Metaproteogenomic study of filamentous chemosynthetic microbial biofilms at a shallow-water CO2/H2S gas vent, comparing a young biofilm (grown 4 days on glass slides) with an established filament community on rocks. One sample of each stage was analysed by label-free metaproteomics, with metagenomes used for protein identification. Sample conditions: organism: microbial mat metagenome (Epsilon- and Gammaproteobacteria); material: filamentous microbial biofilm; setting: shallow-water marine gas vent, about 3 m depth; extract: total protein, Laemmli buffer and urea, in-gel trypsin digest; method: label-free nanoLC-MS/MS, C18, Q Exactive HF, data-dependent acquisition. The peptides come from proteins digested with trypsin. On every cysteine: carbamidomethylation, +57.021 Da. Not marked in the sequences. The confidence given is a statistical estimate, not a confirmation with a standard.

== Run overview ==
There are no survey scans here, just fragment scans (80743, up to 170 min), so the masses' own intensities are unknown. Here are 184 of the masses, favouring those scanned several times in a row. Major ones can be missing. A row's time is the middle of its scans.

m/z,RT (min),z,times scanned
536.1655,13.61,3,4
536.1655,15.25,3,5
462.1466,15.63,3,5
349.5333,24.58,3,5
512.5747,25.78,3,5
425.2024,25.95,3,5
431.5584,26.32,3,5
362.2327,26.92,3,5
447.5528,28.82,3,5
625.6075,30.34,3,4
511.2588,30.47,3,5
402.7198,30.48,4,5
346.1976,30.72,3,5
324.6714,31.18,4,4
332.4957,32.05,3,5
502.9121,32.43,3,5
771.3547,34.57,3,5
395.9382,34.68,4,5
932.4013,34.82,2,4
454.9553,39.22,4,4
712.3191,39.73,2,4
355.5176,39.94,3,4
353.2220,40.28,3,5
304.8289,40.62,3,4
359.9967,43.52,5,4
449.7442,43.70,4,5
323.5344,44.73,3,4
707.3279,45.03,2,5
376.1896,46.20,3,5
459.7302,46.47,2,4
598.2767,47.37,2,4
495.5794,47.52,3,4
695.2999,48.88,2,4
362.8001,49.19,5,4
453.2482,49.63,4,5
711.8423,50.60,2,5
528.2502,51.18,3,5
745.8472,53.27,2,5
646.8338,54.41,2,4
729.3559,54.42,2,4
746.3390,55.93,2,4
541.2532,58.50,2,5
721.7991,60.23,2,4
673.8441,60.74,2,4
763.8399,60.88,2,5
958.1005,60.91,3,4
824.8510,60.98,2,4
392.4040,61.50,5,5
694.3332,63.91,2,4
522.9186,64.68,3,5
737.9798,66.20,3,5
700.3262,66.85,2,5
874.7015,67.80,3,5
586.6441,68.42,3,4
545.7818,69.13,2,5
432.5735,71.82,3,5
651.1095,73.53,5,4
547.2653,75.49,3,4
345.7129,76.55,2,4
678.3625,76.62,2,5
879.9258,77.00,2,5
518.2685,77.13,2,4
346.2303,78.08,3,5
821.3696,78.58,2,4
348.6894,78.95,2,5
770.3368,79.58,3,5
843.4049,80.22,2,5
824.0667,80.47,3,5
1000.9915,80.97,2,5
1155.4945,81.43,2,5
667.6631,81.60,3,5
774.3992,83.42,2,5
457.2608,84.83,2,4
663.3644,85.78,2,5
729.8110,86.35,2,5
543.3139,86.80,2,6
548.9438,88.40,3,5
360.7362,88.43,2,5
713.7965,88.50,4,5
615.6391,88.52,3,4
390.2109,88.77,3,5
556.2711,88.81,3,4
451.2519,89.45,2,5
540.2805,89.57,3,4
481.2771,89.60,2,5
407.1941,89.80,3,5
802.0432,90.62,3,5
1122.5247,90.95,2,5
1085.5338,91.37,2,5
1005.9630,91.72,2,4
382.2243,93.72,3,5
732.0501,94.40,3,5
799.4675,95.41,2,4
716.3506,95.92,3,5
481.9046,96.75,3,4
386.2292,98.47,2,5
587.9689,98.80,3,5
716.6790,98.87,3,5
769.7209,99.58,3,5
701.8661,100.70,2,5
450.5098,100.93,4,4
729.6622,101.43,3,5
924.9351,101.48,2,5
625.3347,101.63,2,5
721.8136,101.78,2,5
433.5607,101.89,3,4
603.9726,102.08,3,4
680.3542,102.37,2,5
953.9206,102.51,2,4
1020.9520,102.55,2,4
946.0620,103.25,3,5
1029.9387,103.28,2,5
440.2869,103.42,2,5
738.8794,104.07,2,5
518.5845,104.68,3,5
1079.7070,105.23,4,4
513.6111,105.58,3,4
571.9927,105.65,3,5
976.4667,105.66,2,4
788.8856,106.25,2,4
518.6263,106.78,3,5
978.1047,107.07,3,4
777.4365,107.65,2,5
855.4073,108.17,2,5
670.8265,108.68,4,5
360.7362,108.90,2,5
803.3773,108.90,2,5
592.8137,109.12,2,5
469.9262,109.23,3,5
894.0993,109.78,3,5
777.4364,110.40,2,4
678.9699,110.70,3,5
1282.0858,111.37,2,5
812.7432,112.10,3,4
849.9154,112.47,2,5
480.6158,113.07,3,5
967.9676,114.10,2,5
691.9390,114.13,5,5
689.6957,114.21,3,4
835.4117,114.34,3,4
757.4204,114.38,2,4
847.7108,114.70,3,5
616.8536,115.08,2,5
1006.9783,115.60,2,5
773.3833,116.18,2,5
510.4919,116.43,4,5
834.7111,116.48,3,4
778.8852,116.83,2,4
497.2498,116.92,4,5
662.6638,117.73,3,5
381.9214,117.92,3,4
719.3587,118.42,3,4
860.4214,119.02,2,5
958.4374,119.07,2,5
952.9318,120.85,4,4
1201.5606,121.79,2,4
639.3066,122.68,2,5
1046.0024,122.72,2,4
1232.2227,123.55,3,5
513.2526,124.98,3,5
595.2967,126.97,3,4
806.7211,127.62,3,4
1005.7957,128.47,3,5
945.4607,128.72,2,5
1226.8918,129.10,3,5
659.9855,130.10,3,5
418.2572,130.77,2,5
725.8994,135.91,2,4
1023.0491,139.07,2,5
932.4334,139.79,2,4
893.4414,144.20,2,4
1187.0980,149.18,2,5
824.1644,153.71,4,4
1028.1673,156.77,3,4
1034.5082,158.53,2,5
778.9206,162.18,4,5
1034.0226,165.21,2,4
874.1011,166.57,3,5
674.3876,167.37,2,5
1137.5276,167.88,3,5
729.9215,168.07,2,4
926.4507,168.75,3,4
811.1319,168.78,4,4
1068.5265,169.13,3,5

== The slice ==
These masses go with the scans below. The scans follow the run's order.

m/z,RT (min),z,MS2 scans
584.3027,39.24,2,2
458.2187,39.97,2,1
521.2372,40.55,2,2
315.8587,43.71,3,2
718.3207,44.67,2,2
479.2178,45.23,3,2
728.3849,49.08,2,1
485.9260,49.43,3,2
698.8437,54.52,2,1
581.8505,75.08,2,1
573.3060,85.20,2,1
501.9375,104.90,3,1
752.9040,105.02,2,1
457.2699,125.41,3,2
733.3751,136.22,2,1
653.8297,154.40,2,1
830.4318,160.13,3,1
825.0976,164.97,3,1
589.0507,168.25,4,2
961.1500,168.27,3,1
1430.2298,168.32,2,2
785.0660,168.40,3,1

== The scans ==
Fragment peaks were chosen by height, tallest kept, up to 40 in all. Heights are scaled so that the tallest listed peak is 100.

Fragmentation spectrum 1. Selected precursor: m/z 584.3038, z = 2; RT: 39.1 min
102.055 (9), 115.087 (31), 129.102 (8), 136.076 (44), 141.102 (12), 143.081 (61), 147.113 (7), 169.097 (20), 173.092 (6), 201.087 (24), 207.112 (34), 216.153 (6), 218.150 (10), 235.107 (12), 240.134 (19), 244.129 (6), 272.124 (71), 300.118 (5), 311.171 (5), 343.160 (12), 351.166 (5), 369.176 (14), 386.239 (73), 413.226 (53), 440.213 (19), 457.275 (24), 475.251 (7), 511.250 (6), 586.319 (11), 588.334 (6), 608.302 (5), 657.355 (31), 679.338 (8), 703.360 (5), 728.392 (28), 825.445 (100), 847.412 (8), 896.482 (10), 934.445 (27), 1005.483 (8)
Peak assignments: immonium E at 102.06; AA-28 internal at 115.09; AP-28 internal at 141.10; AA internal at 143.08; AP internal at 169.10; a2 at 173.09; b2 at 201.09; y2 at 218.15; AAP internal at 240.13; a3 at 244.13; b3 at 272.12; AAPA internal at 311.17; b4 at 343.16; EAAP internal at 369.18; y4 at 386.24; y9(2+) at 413.23; b5 at 440.21; y5 at 457.28; b6 at 511.25; y6 at 586.32; y7 at 657.36; y8 at 728.39; y9 at 825.45; y10 at 896.48
Top candidate: AEAAPAAEAAPKA, probability 98%

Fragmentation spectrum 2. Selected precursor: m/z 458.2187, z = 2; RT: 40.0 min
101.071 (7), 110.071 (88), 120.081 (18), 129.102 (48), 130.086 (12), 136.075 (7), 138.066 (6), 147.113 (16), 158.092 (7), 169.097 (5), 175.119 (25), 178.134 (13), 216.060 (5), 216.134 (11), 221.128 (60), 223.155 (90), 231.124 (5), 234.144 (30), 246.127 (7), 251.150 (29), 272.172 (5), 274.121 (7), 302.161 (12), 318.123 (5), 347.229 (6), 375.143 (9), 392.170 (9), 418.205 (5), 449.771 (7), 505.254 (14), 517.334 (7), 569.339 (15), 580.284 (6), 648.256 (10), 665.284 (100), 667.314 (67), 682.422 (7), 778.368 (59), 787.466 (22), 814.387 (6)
Peak assignments: immonium H at 110.07; y1-17 at 158.09; y1 at 175.12; a2 at 223.16; IC-28 internal at 246.13; b2 at 251.15; IC internal at 274.12; y2-17 at 318.12; y3-17 at 375.14; y3 at 392.17; y4 at 505.25; y5-17 at 648.26; y5 at 665.28; y6 at 778.37
Top candidate: HICIGCR, probability 45% / HLCIGCR, probability 45%
Probable second peptide in the scan: KGNVGLISK [z=2] - y1 at 147.11; y2 at 234.14; y3 at 347.23; y5 at 517.33; b6 at 569.34; b7 at 682.42; y8 at 787.47

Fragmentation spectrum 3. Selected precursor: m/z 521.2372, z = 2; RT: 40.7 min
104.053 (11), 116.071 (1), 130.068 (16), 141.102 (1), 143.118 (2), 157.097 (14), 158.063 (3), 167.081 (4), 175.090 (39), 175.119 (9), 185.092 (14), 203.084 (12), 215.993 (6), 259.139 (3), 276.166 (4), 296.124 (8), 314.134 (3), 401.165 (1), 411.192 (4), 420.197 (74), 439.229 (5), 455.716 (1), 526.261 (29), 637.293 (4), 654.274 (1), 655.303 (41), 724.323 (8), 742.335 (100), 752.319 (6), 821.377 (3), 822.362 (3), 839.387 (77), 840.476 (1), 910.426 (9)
Peak assignments: immonium M at 104.05; PS-28 internal at 157.10; PS-18 internal at 167.08; a2 at 175.09; y1 at 175.12; PS internal at 185.09; b2 at 203.08; y2-17 at 259.14; y2 at 276.17; PSE-18 internal at 296.12; PSE internal at 314.13; PSES internal at 401.17; y7-18(2+) at 411.19; y7(2+) at 420.20; y3 at 439.23; y8(2+) at 455.72; y4 at 526.26; y5-18 at 637.29; y5 at 655.30; y6-18 at 724.32; y6 at 742.34; y7-18 at 821.38; y7-17 at 822.36; y7 at 839.39; y8 at 910.43
Top candidate: MAPSESYTR, probability 99%

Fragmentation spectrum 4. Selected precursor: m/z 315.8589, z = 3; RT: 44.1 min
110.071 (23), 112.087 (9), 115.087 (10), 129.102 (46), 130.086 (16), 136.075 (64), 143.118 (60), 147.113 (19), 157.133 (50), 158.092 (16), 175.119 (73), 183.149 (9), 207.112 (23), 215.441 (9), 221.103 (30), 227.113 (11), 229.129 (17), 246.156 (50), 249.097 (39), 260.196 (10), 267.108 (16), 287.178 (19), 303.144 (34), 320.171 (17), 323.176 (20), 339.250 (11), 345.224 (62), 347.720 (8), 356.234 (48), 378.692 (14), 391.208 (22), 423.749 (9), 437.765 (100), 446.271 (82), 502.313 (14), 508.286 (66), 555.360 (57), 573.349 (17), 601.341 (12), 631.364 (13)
Peak assignments: immonium R-17 at 112.09; immonium Y at 136.08; y1-17 at 158.09; y1 at 175.12; a2 at 207.11; y2-17 at 229.13; y2 at 246.16; YR internal at 320.17; y3 at 345.22; y6-17(2+) at 347.72; y6(2+) at 356.23; b3 at 391.21; y7(2+) at 437.77; y5 at 555.36; a5 at 573.35; b5 at 601.34
Top candidate: AYRPIVAR, probability 99%

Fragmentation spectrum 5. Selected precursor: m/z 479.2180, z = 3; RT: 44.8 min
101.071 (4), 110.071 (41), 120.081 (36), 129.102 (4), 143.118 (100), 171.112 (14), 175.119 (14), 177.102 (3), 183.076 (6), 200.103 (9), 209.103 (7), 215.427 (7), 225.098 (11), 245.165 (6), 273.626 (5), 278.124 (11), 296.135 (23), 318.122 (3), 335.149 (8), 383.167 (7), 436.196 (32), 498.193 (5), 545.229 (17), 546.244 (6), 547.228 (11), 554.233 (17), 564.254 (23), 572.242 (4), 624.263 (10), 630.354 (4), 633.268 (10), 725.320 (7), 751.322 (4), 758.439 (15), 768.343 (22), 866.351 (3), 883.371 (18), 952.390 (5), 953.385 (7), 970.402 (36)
Peak assignments: immonium Q at 101.07; immonium H at 110.07; immonium F at 120.08; a2 at 143.12; b2 at 171.11; y1 at 175.12; AH internal at 209.10; HS internal at 225.10; y4-18(2+) at 273.63; SAH-18 internal at 278.12; SAH internal at 296.14; y2-17 at 318.12; y2 at 335.15; SAHS internal at 383.17; y3 at 436.20; y9-18(2+) at 545.23; y4-18 at 546.24; y4-17 at 547.23; y9(2+) at 554.23; y4 at 564.25; y11-18(2+) at 624.26; y11(2+) at 633.27; b8 at 725.32; y6-17 at 751.32; y6 at 768.34; y7-17 at 866.35; y7 at 883.37; y8-18 at 952.39; y8-17 at 953.39; y8 at 970.40
Top candidate: GISAHSN(+0.98)GFQTCR, probability 99%

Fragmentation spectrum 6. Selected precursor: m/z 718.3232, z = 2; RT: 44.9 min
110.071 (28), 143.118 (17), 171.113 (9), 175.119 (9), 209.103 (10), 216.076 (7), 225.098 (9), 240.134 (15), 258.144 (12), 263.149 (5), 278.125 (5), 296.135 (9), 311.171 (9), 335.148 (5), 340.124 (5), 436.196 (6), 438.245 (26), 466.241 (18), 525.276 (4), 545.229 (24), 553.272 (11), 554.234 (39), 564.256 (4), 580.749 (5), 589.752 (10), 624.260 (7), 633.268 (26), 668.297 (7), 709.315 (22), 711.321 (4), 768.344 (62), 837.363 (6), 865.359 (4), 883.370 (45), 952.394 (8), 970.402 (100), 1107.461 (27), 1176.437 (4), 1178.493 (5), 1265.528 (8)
The same neutral mass as scan 5, in a different charge state and at about the same time. Recurring here: that scan's y2, y3, y4, y6, y7, y8, y9(2+) and y11(2+).
Peak assignments: immonium H at 110.07; a2 at 143.12; b2 at 171.11; y1 at 175.12; AH internal at 209.10; HS internal at 225.10; b3-18 at 240.13; b3 at 258.14; SAH-18 internal at 278.13; SAH internal at 296.14; b4-18 at 311.17; y2 at 335.15; HSN(+0.98) internal at 340.12; y3 at 436.20; a5 at 438.25; b5 at 466.24; a6 at 525.28; y9-18(2+) at 545.23; b6 at 553.27; y9(2+) at 554.23; y4 at 564.26; y10-18(2+) at 580.75; y10(2+) at 589.75; y11-18(2+) at 624.26; y11(2+) at 633.27; b7 at 668.30; precursor-18(2+) at 709.32; y5 at 711.32; y6 at 768.34; y7-18 at 865.36; y7 at 883.37; y8-18 at 952.39; y8 at 970.40; y9 at 1107.46; y10 at 1178.49; y11 at 1265.53
Top candidate: GISAHSN(+0.98)GFQTCR, probability 99%

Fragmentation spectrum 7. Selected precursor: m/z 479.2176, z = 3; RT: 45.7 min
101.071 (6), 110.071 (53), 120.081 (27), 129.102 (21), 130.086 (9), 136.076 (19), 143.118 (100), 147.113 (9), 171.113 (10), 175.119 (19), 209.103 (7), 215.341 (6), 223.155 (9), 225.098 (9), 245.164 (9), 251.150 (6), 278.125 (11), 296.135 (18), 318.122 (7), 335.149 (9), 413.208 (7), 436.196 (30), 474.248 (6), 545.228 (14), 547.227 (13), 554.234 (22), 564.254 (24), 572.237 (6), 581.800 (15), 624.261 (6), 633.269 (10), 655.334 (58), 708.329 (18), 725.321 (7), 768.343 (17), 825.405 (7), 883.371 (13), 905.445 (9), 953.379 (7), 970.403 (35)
Same neutral mass as scan 6, at another charge. The peaks in common include scan 6's y2, y3, y4, y6, y7, y8, y9(2+) and y11(2+).
Peak assignments: immonium Q at 101.07; immonium H at 110.07; immonium F at 120.08; a2 at 143.12; b2 at 171.11; y1 at 175.12; AH internal at 209.10; HS internal at 225.10; SAH-18 internal at 278.13; SAH internal at 296.14; y2-17 at 318.12; y2 at 335.15; y3 at 436.20; y9-18(2+) at 545.23; y4-17 at 547.23; y9(2+) at 554.23; y4 at 564.25; y11-18(2+) at 624.26; y11(2+) at 633.27; b8 at 725.32; y6 at 768.34; y7 at 883.37; y8-17 at 953.38; y8 at 970.40
Top candidate: GISAHSN(+0.98)GFQTCR, probability 99%

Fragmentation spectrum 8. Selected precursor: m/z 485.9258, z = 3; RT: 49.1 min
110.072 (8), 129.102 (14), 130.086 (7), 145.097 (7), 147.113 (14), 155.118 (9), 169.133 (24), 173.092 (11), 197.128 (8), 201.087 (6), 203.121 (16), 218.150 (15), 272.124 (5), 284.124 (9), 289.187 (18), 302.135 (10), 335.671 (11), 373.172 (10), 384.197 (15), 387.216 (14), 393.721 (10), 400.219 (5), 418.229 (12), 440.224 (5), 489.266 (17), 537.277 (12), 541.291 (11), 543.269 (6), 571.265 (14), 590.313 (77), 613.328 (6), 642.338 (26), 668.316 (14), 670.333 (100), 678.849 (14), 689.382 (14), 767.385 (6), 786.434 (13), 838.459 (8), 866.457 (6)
Peak assignments: y1-18 at 129.10; y1-17 at 130.09; y3(2+) at 145.10; y1 at 147.11; PV-28 internal at 169.13; TA internal at 173.09; PV internal at 197.13; AE internal at 201.09; a2 at 203.12; y2 at 218.15; AEA internal at 272.12; PGE internal at 284.12; y3 at 289.19; TAE internal at 302.14; b6(2+) at 335.67; TAEA internal at 373.17; b7(2+) at 384.20; b3 at 387.22; y8(2+) at 393.72; y4-18 at 400.22; y4 at 418.23; RPGE internal at 440.22; y5 at 489.27; b5 at 541.29; y6 at 590.31; y12(2+) at 613.33; a6 at 642.34; b6 at 670.33; y13(2+) at 678.85; y7 at 689.38; b7 at 767.39; y8 at 786.43; a8 at 838.46; b8 at 866.46
Top candidate: VMRPGEPVTAEAAK, probability 99%

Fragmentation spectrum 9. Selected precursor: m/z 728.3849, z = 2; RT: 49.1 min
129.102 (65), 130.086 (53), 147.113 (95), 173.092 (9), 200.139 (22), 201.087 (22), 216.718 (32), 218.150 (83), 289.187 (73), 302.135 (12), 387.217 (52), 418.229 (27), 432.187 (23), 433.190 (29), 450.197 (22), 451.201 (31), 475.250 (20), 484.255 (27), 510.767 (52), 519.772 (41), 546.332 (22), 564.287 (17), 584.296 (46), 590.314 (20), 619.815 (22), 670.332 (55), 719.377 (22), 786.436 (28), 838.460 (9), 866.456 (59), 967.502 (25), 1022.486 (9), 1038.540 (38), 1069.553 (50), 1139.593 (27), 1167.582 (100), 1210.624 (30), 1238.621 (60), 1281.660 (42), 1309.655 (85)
Same neutral mass as scan 8, at another charge and at about the same time. The peaks in common include that scan's b6, b8, y1, y2, y3, y4, y6 and y8.
Peak assignments: y1-18 at 129.10; y1-17 at 130.09; y1 at 147.11; TA internal at 173.09; y2-18 at 200.14; AE internal at 201.09; y2 at 218.15; y3 at 289.19; TAE internal at 302.14; b3 at 387.22; y4 at 418.23; b9-18(2+) at 475.25; b9(2+) at 484.26; b10-18(2+) at 510.77; b10(2+) at 519.77; b11(2+) at 584.30; y6 at 590.31; b12(2+) at 619.82; b6 at 670.33; precursor-18(2+) at 719.38; y8 at 786.44; a8 at 838.46; b8 at 866.46; b9 at 967.50; b10 at 1038.54; y11 at 1069.55; a11 at 1139.59; b11 at 1167.58; a12 at 1210.62; b12 at 1238.62; a13 at 1281.66; b13 at 1309.66
Top candidate: VMRPGEPVTAEAAK, probability 99%

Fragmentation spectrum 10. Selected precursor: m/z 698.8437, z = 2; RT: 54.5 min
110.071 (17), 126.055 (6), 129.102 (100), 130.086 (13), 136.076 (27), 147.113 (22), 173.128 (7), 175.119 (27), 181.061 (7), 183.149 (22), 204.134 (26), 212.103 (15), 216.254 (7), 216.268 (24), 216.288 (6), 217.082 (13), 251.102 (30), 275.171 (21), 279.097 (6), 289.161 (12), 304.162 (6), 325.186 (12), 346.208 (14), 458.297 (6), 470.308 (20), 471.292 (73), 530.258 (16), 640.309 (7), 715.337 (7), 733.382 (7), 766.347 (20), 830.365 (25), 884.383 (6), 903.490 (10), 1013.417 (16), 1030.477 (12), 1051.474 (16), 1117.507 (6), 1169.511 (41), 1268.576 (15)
Peak assignments: y1-18 at 129.10; y1-17 at 130.09; y1 at 147.11; y2 at 204.13; y3 at 275.17; y4 at 346.21; y6 at 640.31; y8 at 884.38; y9 at 1013.42; b9 at 1051.47; y11 at 1169.51; y12 at 1268.58
Top candidate: KVGVEEDFM(+15.99)AAGK, probability 99%

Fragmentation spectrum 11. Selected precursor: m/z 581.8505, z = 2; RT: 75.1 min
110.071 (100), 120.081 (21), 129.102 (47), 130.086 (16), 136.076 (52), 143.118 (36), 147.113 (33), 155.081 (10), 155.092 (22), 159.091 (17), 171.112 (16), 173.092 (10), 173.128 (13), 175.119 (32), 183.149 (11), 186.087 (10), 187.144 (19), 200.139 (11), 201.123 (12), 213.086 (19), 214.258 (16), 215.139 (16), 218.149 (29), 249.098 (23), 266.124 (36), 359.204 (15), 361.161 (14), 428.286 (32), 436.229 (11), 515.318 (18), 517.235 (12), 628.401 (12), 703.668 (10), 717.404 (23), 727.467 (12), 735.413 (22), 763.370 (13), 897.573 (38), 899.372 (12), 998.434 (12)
Peak assignments: immonium H at 110.07; y1-18 at 129.10; y1-17 at 130.09; GI-28 internal at 143.12; y1 at 147.11; GI internal at 171.11; QG internal at 186.09; y2-18 at 200.14; y2-17 at 201.12; y2 at 218.15; b2-17 at 249.10; b2 at 266.12; b7-18(2+) at 359.20; y4 at 428.29; b4 at 436.23; y5 at 515.32; y6 at 628.40; b7-18 at 717.40; y7 at 727.47; b7 at 735.41; y9 at 897.57
Top candidate: HQGIVLSPIAK, probability 99%

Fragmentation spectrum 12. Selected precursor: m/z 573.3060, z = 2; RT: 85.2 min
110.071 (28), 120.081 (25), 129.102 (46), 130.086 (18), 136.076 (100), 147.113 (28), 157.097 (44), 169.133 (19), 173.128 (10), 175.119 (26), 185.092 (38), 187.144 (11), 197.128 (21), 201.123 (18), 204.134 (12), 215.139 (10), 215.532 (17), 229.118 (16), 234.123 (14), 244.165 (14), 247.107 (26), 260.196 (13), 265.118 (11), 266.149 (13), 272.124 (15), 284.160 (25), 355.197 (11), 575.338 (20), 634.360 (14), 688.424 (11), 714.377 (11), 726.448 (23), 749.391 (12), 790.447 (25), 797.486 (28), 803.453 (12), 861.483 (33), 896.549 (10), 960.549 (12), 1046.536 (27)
Peak assignments: a2 at 129.10; y1-17 at 130.09; y1 at 147.11; b2 at 157.10; y2 at 260.20; b3 at 272.12; y5 at 575.34; y6 at 688.42; y7 at 803.45; y10 at 1046.54
Top candidate: VGDADISVELK, probability 99%

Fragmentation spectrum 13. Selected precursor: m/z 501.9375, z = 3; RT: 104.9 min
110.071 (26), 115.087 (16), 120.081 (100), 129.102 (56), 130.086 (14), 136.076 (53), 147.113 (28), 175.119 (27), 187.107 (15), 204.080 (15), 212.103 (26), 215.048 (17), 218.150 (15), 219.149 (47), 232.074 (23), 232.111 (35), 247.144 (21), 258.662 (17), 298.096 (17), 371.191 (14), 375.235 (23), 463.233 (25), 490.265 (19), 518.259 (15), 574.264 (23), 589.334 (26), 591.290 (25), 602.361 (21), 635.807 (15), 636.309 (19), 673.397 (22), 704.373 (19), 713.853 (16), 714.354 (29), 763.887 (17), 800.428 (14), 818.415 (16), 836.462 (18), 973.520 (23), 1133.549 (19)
Peak assignments: immonium F at 120.08; y1-18 at 129.10; y1-17 at 130.09; y1 at 147.11; y2 at 218.15; y4 at 463.23; KDVF internal at 490.27; y5-17 at 574.26; b5 at 589.33; y5 at 591.29; y6 at 704.37; b7 at 800.43; y7 at 818.42
Top candidate: VKDVFPNIQNMAK, probability 98%

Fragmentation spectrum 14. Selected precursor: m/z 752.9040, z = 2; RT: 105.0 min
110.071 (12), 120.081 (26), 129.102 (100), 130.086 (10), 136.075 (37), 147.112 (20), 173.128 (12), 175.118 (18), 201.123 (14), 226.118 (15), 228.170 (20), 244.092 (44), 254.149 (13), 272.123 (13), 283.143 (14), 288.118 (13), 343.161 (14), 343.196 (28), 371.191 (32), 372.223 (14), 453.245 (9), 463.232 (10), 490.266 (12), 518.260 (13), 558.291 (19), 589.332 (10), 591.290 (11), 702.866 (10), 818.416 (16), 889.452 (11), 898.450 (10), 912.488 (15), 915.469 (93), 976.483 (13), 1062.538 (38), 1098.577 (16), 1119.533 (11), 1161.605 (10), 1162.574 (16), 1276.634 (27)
Peak assignments: immonium F at 120.08; y1-18 at 129.10; y1-17 at 130.09; y1 at 147.11; y2-17 at 201.12; b2 at 228.17; b3 at 343.20; PNIQ internal at 453.25; y4 at 463.23; KDVF internal at 490.27; b5 at 589.33; y5 at 591.29; y12(2+) at 702.87; y7 at 818.42; y8-17 at 898.45; y8 at 915.47; y9 at 1062.54; y10 at 1161.61; y11 at 1276.63
Top candidate: VKDVFPNIQNMAK via the M+1 peak, probability 99%

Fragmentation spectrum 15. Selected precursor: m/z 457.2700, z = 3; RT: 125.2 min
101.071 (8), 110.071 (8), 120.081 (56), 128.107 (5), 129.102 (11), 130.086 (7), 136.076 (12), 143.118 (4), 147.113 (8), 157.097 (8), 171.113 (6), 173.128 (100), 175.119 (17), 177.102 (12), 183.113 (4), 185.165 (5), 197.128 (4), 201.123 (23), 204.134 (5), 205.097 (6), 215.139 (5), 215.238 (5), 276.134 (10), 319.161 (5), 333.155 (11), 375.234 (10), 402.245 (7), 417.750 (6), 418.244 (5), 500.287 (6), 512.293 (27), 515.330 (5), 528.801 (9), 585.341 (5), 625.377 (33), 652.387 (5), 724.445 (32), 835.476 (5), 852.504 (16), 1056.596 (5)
Peak assignments: immonium Q at 101.07; immonium H at 110.07; immonium F at 120.08; LG-28 internal at 143.12; LG internal at 171.11; a2 at 173.13; y1 at 175.12; GF-28 internal at 177.10; b2-18 at 183.11; b2 at 201.12; GF internal at 205.10; FQ internal at 276.13; GFQ internal at 333.16; y3 at 375.23; y7-18(2+) at 417.75; y7-17(2+) at 418.24; y8(2+) at 500.29; y4 at 512.29; y9(2+) at 528.80; y10(2+) at 585.34; y5 at 625.38; y6 at 724.45; y7-17 at 835.48; y7 at 852.50; y9 at 1056.60
Top candidate: SILGFQVIHTVR, probability 99%

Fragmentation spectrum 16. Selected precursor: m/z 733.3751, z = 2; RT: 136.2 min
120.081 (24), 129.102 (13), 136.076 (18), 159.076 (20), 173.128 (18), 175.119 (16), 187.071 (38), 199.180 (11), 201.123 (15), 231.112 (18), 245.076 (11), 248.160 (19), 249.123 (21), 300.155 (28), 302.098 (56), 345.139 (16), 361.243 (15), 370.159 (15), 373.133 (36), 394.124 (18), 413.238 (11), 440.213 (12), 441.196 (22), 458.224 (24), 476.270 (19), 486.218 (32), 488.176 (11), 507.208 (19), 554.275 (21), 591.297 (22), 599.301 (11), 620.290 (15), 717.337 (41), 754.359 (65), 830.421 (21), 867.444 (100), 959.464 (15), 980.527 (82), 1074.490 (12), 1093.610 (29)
Peak assignments: y1-18 at 129.10; immonium Y at 136.08; a2 at 159.08; b2 at 187.07; ED internal at 245.08; y2 at 248.16; DAL internal at 300.16; b3 at 302.10; a4 at 345.14; y3 at 361.24; b4 at 373.13; YDD internal at 394.12; DALI internal at 413.24; a5 at 458.22; y4 at 476.27; b5 at 486.22; IYDD internal at 507.21; y5 at 591.30; b6 at 599.30; y6 at 754.36; y7 at 867.44; y8 at 980.53; y9 at 1093.61
Top candidate: GEDALIIYDDLTK, probability 99%

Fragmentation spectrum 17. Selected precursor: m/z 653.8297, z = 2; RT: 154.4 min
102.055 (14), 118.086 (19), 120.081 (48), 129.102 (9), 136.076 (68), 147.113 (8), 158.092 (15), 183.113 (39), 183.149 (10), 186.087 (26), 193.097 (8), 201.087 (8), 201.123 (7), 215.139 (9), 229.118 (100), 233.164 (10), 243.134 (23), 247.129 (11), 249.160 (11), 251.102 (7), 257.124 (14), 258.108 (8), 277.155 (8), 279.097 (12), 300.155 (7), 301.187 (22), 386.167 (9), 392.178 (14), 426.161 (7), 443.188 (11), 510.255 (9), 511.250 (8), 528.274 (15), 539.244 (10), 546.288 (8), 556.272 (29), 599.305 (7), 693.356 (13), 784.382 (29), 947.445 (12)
Peak assignments: immonium E at 102.06; y1 at 118.09; immonium Y at 136.08; LE-28 internal at 215.14; y2-18 at 229.12; LE internal at 243.13; y2 at 247.13; YL-28 internal at 249.16; DY-28 internal at 251.10; b3 at 257.12; AGE internal at 258.11; YL internal at 277.16; DY internal at 279.10; EGI internal at 300.16; b4 at 386.17; LDY internal at 392.18; b5-17 at 426.16; b5 at 443.19; a6 at 528.27; b6-17 at 539.24; b6 at 556.27; b8 at 784.38; b9 at 947.45
Top candidate: QAGEGILDYLEV, probability 99%

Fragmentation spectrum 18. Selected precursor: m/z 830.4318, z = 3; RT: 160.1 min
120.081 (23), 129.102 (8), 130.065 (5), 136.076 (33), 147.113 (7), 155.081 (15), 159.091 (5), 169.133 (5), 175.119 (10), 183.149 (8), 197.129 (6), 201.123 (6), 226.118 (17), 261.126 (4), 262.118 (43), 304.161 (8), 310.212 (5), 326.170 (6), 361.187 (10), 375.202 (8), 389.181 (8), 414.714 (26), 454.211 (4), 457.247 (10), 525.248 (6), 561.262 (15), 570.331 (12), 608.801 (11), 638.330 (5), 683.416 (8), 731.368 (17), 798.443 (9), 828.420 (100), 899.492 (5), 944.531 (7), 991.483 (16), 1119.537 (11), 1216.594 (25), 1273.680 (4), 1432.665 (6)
Peak assignments: immonium F at 120.08; immonium Y at 136.08; PG internal at 155.08; PV-28 internal at 169.13; y1 at 175.12; PV internal at 197.13; PGA internal at 226.12; LM(+15.99) internal at 261.13; b2 at 262.12; y2 at 304.16; IPV internal at 310.21; b3 at 375.20; PGAY internal at 389.18; y8(2+) at 414.71; PVLM(+15.99) internal at 457.25; y5 at 561.26; PVLM(+15.99)L internal at 570.33; y12(2+) at 608.80; PVLM(+15.99)LI internal at 683.42; y7 at 731.37; y8 at 828.42; b8 at 944.53; y9 at 991.48; y11 at 1119.54; y12 at 1216.59; b11 at 1273.68; y14 at 1432.67
Top candidate: FNIPVLM(+15.99)LIDTPGAYPGLGAEER, probability 70%

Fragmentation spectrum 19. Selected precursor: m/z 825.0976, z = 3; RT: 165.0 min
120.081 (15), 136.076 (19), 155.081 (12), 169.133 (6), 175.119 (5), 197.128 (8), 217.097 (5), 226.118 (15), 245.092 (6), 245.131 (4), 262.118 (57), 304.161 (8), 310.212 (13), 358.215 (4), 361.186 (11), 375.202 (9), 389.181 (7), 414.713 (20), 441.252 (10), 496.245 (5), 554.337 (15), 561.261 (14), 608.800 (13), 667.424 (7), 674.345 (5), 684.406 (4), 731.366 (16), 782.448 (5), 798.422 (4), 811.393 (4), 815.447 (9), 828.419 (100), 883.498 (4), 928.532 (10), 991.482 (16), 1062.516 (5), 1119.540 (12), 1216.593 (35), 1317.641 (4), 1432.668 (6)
Peak assignments: immonium F at 120.08; immonium Y at 136.08; PG internal at 155.08; PV-28 internal at 169.13; y1 at 175.12; PV internal at 197.13; PGA internal at 226.12; b2-17 at 245.09; LM internal at 245.13; b2 at 262.12; y2 at 304.16; IPV internal at 310.21; LML internal at 358.22; b3 at 375.20; PGAY internal at 389.18; y8(2+) at 414.71; PVLM internal at 441.25; y9(2+) at 496.25; PVLML internal at 554.34; y5 at 561.26; y12(2+) at 608.80; PVLMLI internal at 667.42; y6 at 674.35; b6 at 684.41; y7 at 731.37; b7-17 at 798.42; y8-17 at 811.39; b7 at 815.45; y8 at 828.42; b8 at 928.53; y9 at 991.48; y10 at 1062.52; y11 at 1119.54; y12 at 1216.59; y13 at 1317.64; y14 at 1432.67
Top candidate: FNIPVLMLIDTPGAYPGLGAEER, probability 99%

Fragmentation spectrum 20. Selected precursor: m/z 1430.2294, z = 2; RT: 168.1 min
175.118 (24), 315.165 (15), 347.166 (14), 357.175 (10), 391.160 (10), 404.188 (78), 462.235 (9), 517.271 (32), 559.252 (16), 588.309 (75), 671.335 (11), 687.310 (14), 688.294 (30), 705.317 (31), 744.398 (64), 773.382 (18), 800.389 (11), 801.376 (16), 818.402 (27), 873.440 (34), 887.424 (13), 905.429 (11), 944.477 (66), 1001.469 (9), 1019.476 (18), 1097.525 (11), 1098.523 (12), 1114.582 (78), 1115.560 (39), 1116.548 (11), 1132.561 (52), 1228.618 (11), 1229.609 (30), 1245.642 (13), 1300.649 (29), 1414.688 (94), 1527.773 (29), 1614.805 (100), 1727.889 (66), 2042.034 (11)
Peak assignments: y1 at 175.12; b4 at 315.17; y3 at 347.17; NEL internal at 357.18; FNE internal at 391.16; y4 at 404.19; b5 at 462.24; y5 at 517.27; b6-17 at 559.25; y6 at 588.31; b7-18 at 687.31; b7-17 at 688.29; b7 at 705.32; y8 at 744.40; b8-18 at 800.39; b8-17 at 801.38; b8 at 818.40; y9 at 873.44; b9-18 at 887.42; b9 at 905.43; y10 at 944.48; b10-18 at 1001.47; b10 at 1019.48; y12 at 1114.58; b11 at 1132.56; b12-17 at 1228.62; y13 at 1229.61; b12 at 1245.64; y14 at 1300.65; y15 at 1414.69; y16 at 1527.77; y17 at 1614.81; y18 at 1727.89; y21 at 2042.03
Top candidate: SGGLFNELSNIISINADGIAEGVAIGGDR, probability 99%

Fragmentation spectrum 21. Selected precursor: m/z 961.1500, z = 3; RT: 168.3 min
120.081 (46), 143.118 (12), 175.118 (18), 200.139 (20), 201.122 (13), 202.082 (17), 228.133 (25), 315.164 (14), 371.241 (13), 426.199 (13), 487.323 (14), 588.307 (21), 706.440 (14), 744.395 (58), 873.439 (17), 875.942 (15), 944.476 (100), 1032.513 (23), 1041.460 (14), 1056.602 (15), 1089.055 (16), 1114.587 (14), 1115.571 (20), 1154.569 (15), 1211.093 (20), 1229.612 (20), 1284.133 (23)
Peak assignments: -
Top candidate: no confident match

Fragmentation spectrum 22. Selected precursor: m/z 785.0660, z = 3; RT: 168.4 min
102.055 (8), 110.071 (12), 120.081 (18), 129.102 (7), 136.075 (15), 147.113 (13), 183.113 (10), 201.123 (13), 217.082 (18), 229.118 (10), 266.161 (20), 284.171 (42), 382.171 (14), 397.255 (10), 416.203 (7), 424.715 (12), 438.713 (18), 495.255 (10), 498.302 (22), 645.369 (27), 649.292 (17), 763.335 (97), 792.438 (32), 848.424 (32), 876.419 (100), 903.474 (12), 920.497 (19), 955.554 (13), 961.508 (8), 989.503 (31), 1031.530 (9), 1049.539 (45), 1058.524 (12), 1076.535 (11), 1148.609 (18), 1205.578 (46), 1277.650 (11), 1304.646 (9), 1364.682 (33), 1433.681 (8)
Peak assignments: immonium E at 102.06; immonium H at 110.07; immonium F at 120.08; y1-18 at 129.10; y1 at 147.11; LS-18 internal at 183.11; LS internal at 201.12; SE internal at 217.08; EV internal at 229.12; y2-18 at 266.16; y2 at 284.17; b6(2+) at 382.17; y3 at 397.26; b7(2+) at 438.71; b8(2+) at 495.26; y4 at 498.30; y5 at 645.37; b5 at 649.29; b6 at 763.34; y6 at 792.44; a7 at 848.42; b7 at 876.42; y7-17 at 903.47; y7 at 920.50; a8 at 961.51; b8 at 989.50; y8-18 at 1031.53; y8 at 1049.54; b9-18 at 1058.52; b9 at 1076.54; y9 at 1148.61; b10 at 1205.58; y10 at 1277.65; b11 at 1304.65; y11 at 1364.68; b12 at 1433.68
Top candidate: TRDFENILSEVEQFFTIHK, probability 99%

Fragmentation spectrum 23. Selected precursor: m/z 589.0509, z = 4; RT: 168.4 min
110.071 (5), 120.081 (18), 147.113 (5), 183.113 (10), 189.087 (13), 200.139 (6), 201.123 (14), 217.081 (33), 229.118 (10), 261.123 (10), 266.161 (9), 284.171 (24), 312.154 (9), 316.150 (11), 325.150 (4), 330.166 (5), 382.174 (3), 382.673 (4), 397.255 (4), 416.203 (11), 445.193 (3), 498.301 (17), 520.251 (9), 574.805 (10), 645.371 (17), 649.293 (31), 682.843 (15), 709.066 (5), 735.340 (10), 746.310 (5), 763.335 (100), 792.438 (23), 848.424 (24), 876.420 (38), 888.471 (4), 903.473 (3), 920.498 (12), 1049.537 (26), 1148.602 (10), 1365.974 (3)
The same neutral mass as scan 22, in a different charge state and at about the same time. Recurring here: that scan's y2, y3, y4, y5, y6, y7, y8 and y9.
Peak assignments: immonium H at 110.07; immonium F at 120.08; y1 at 147.11; LS-18 internal at 183.11; SE-28 internal at 189.09; LS internal at 201.12; SE internal at 217.08; EV internal at 229.12; y2-18 at 266.16; y2 at 284.17; LSE-18 internal at 312.15; SEV internal at 316.15; b5(2+) at 325.15; LSE internal at 330.17; b6(2+) at 382.17; y3 at 397.26; SEVE internal at 445.19; y4 at 498.30; b4 at 520.25; y9(2+) at 574.81; y5 at 645.37; b5 at 649.29; y11(2+) at 682.84; a6 at 735.34; b6-17 at 746.31; b6 at 763.34; y6 at 792.44; a7 at 848.42; b7 at 876.42; y7-17 at 903.47; y7 at 920.50; y8 at 1049.54; y9 at 1148.60
Top candidate: TRDFENILSEVEQFFTIHK, probability 99%

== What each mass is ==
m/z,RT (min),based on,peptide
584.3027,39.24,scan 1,AEAAPAAEAAPKA
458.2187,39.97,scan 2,HICIGCR (I or L uncertain)
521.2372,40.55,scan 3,MAPSESYTR
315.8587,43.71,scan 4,AYRPIVAR
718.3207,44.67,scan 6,GISAHSN(+0.98)GFQTCR
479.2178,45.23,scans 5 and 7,GISAHSN(+0.98)GFQTCR
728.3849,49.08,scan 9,VMRPGEPVTAEAAK
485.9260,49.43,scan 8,VMRPGEPVTAEAAK
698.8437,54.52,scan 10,KVGVEEDFM(+15.99)AAGK
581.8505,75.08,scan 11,HQGIVLSPIAK
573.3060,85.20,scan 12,VGDADISVELK
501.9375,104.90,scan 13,VKDVFPNIQNMAK
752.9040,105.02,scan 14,VKDVFPNIQNMAK via the M+1 peak
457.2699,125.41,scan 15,SILGFQVIHTVR
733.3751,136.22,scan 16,GEDALIIYDDLTK
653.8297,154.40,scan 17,QAGEGILDYLEV
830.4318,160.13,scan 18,FNIPVLM(+15.99)LIDTPGAYPGLGAEER (uncertain)
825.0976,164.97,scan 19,FNIPVLMLIDTPGAYPGLGAEER
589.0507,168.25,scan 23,TRDFENILSEVEQFFTIHK
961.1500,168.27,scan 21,unlabelled
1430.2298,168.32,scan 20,SGGLFNELSNIISINADGIAEGVAIGGDR
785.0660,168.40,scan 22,TRDFENILSEVEQFFTIHK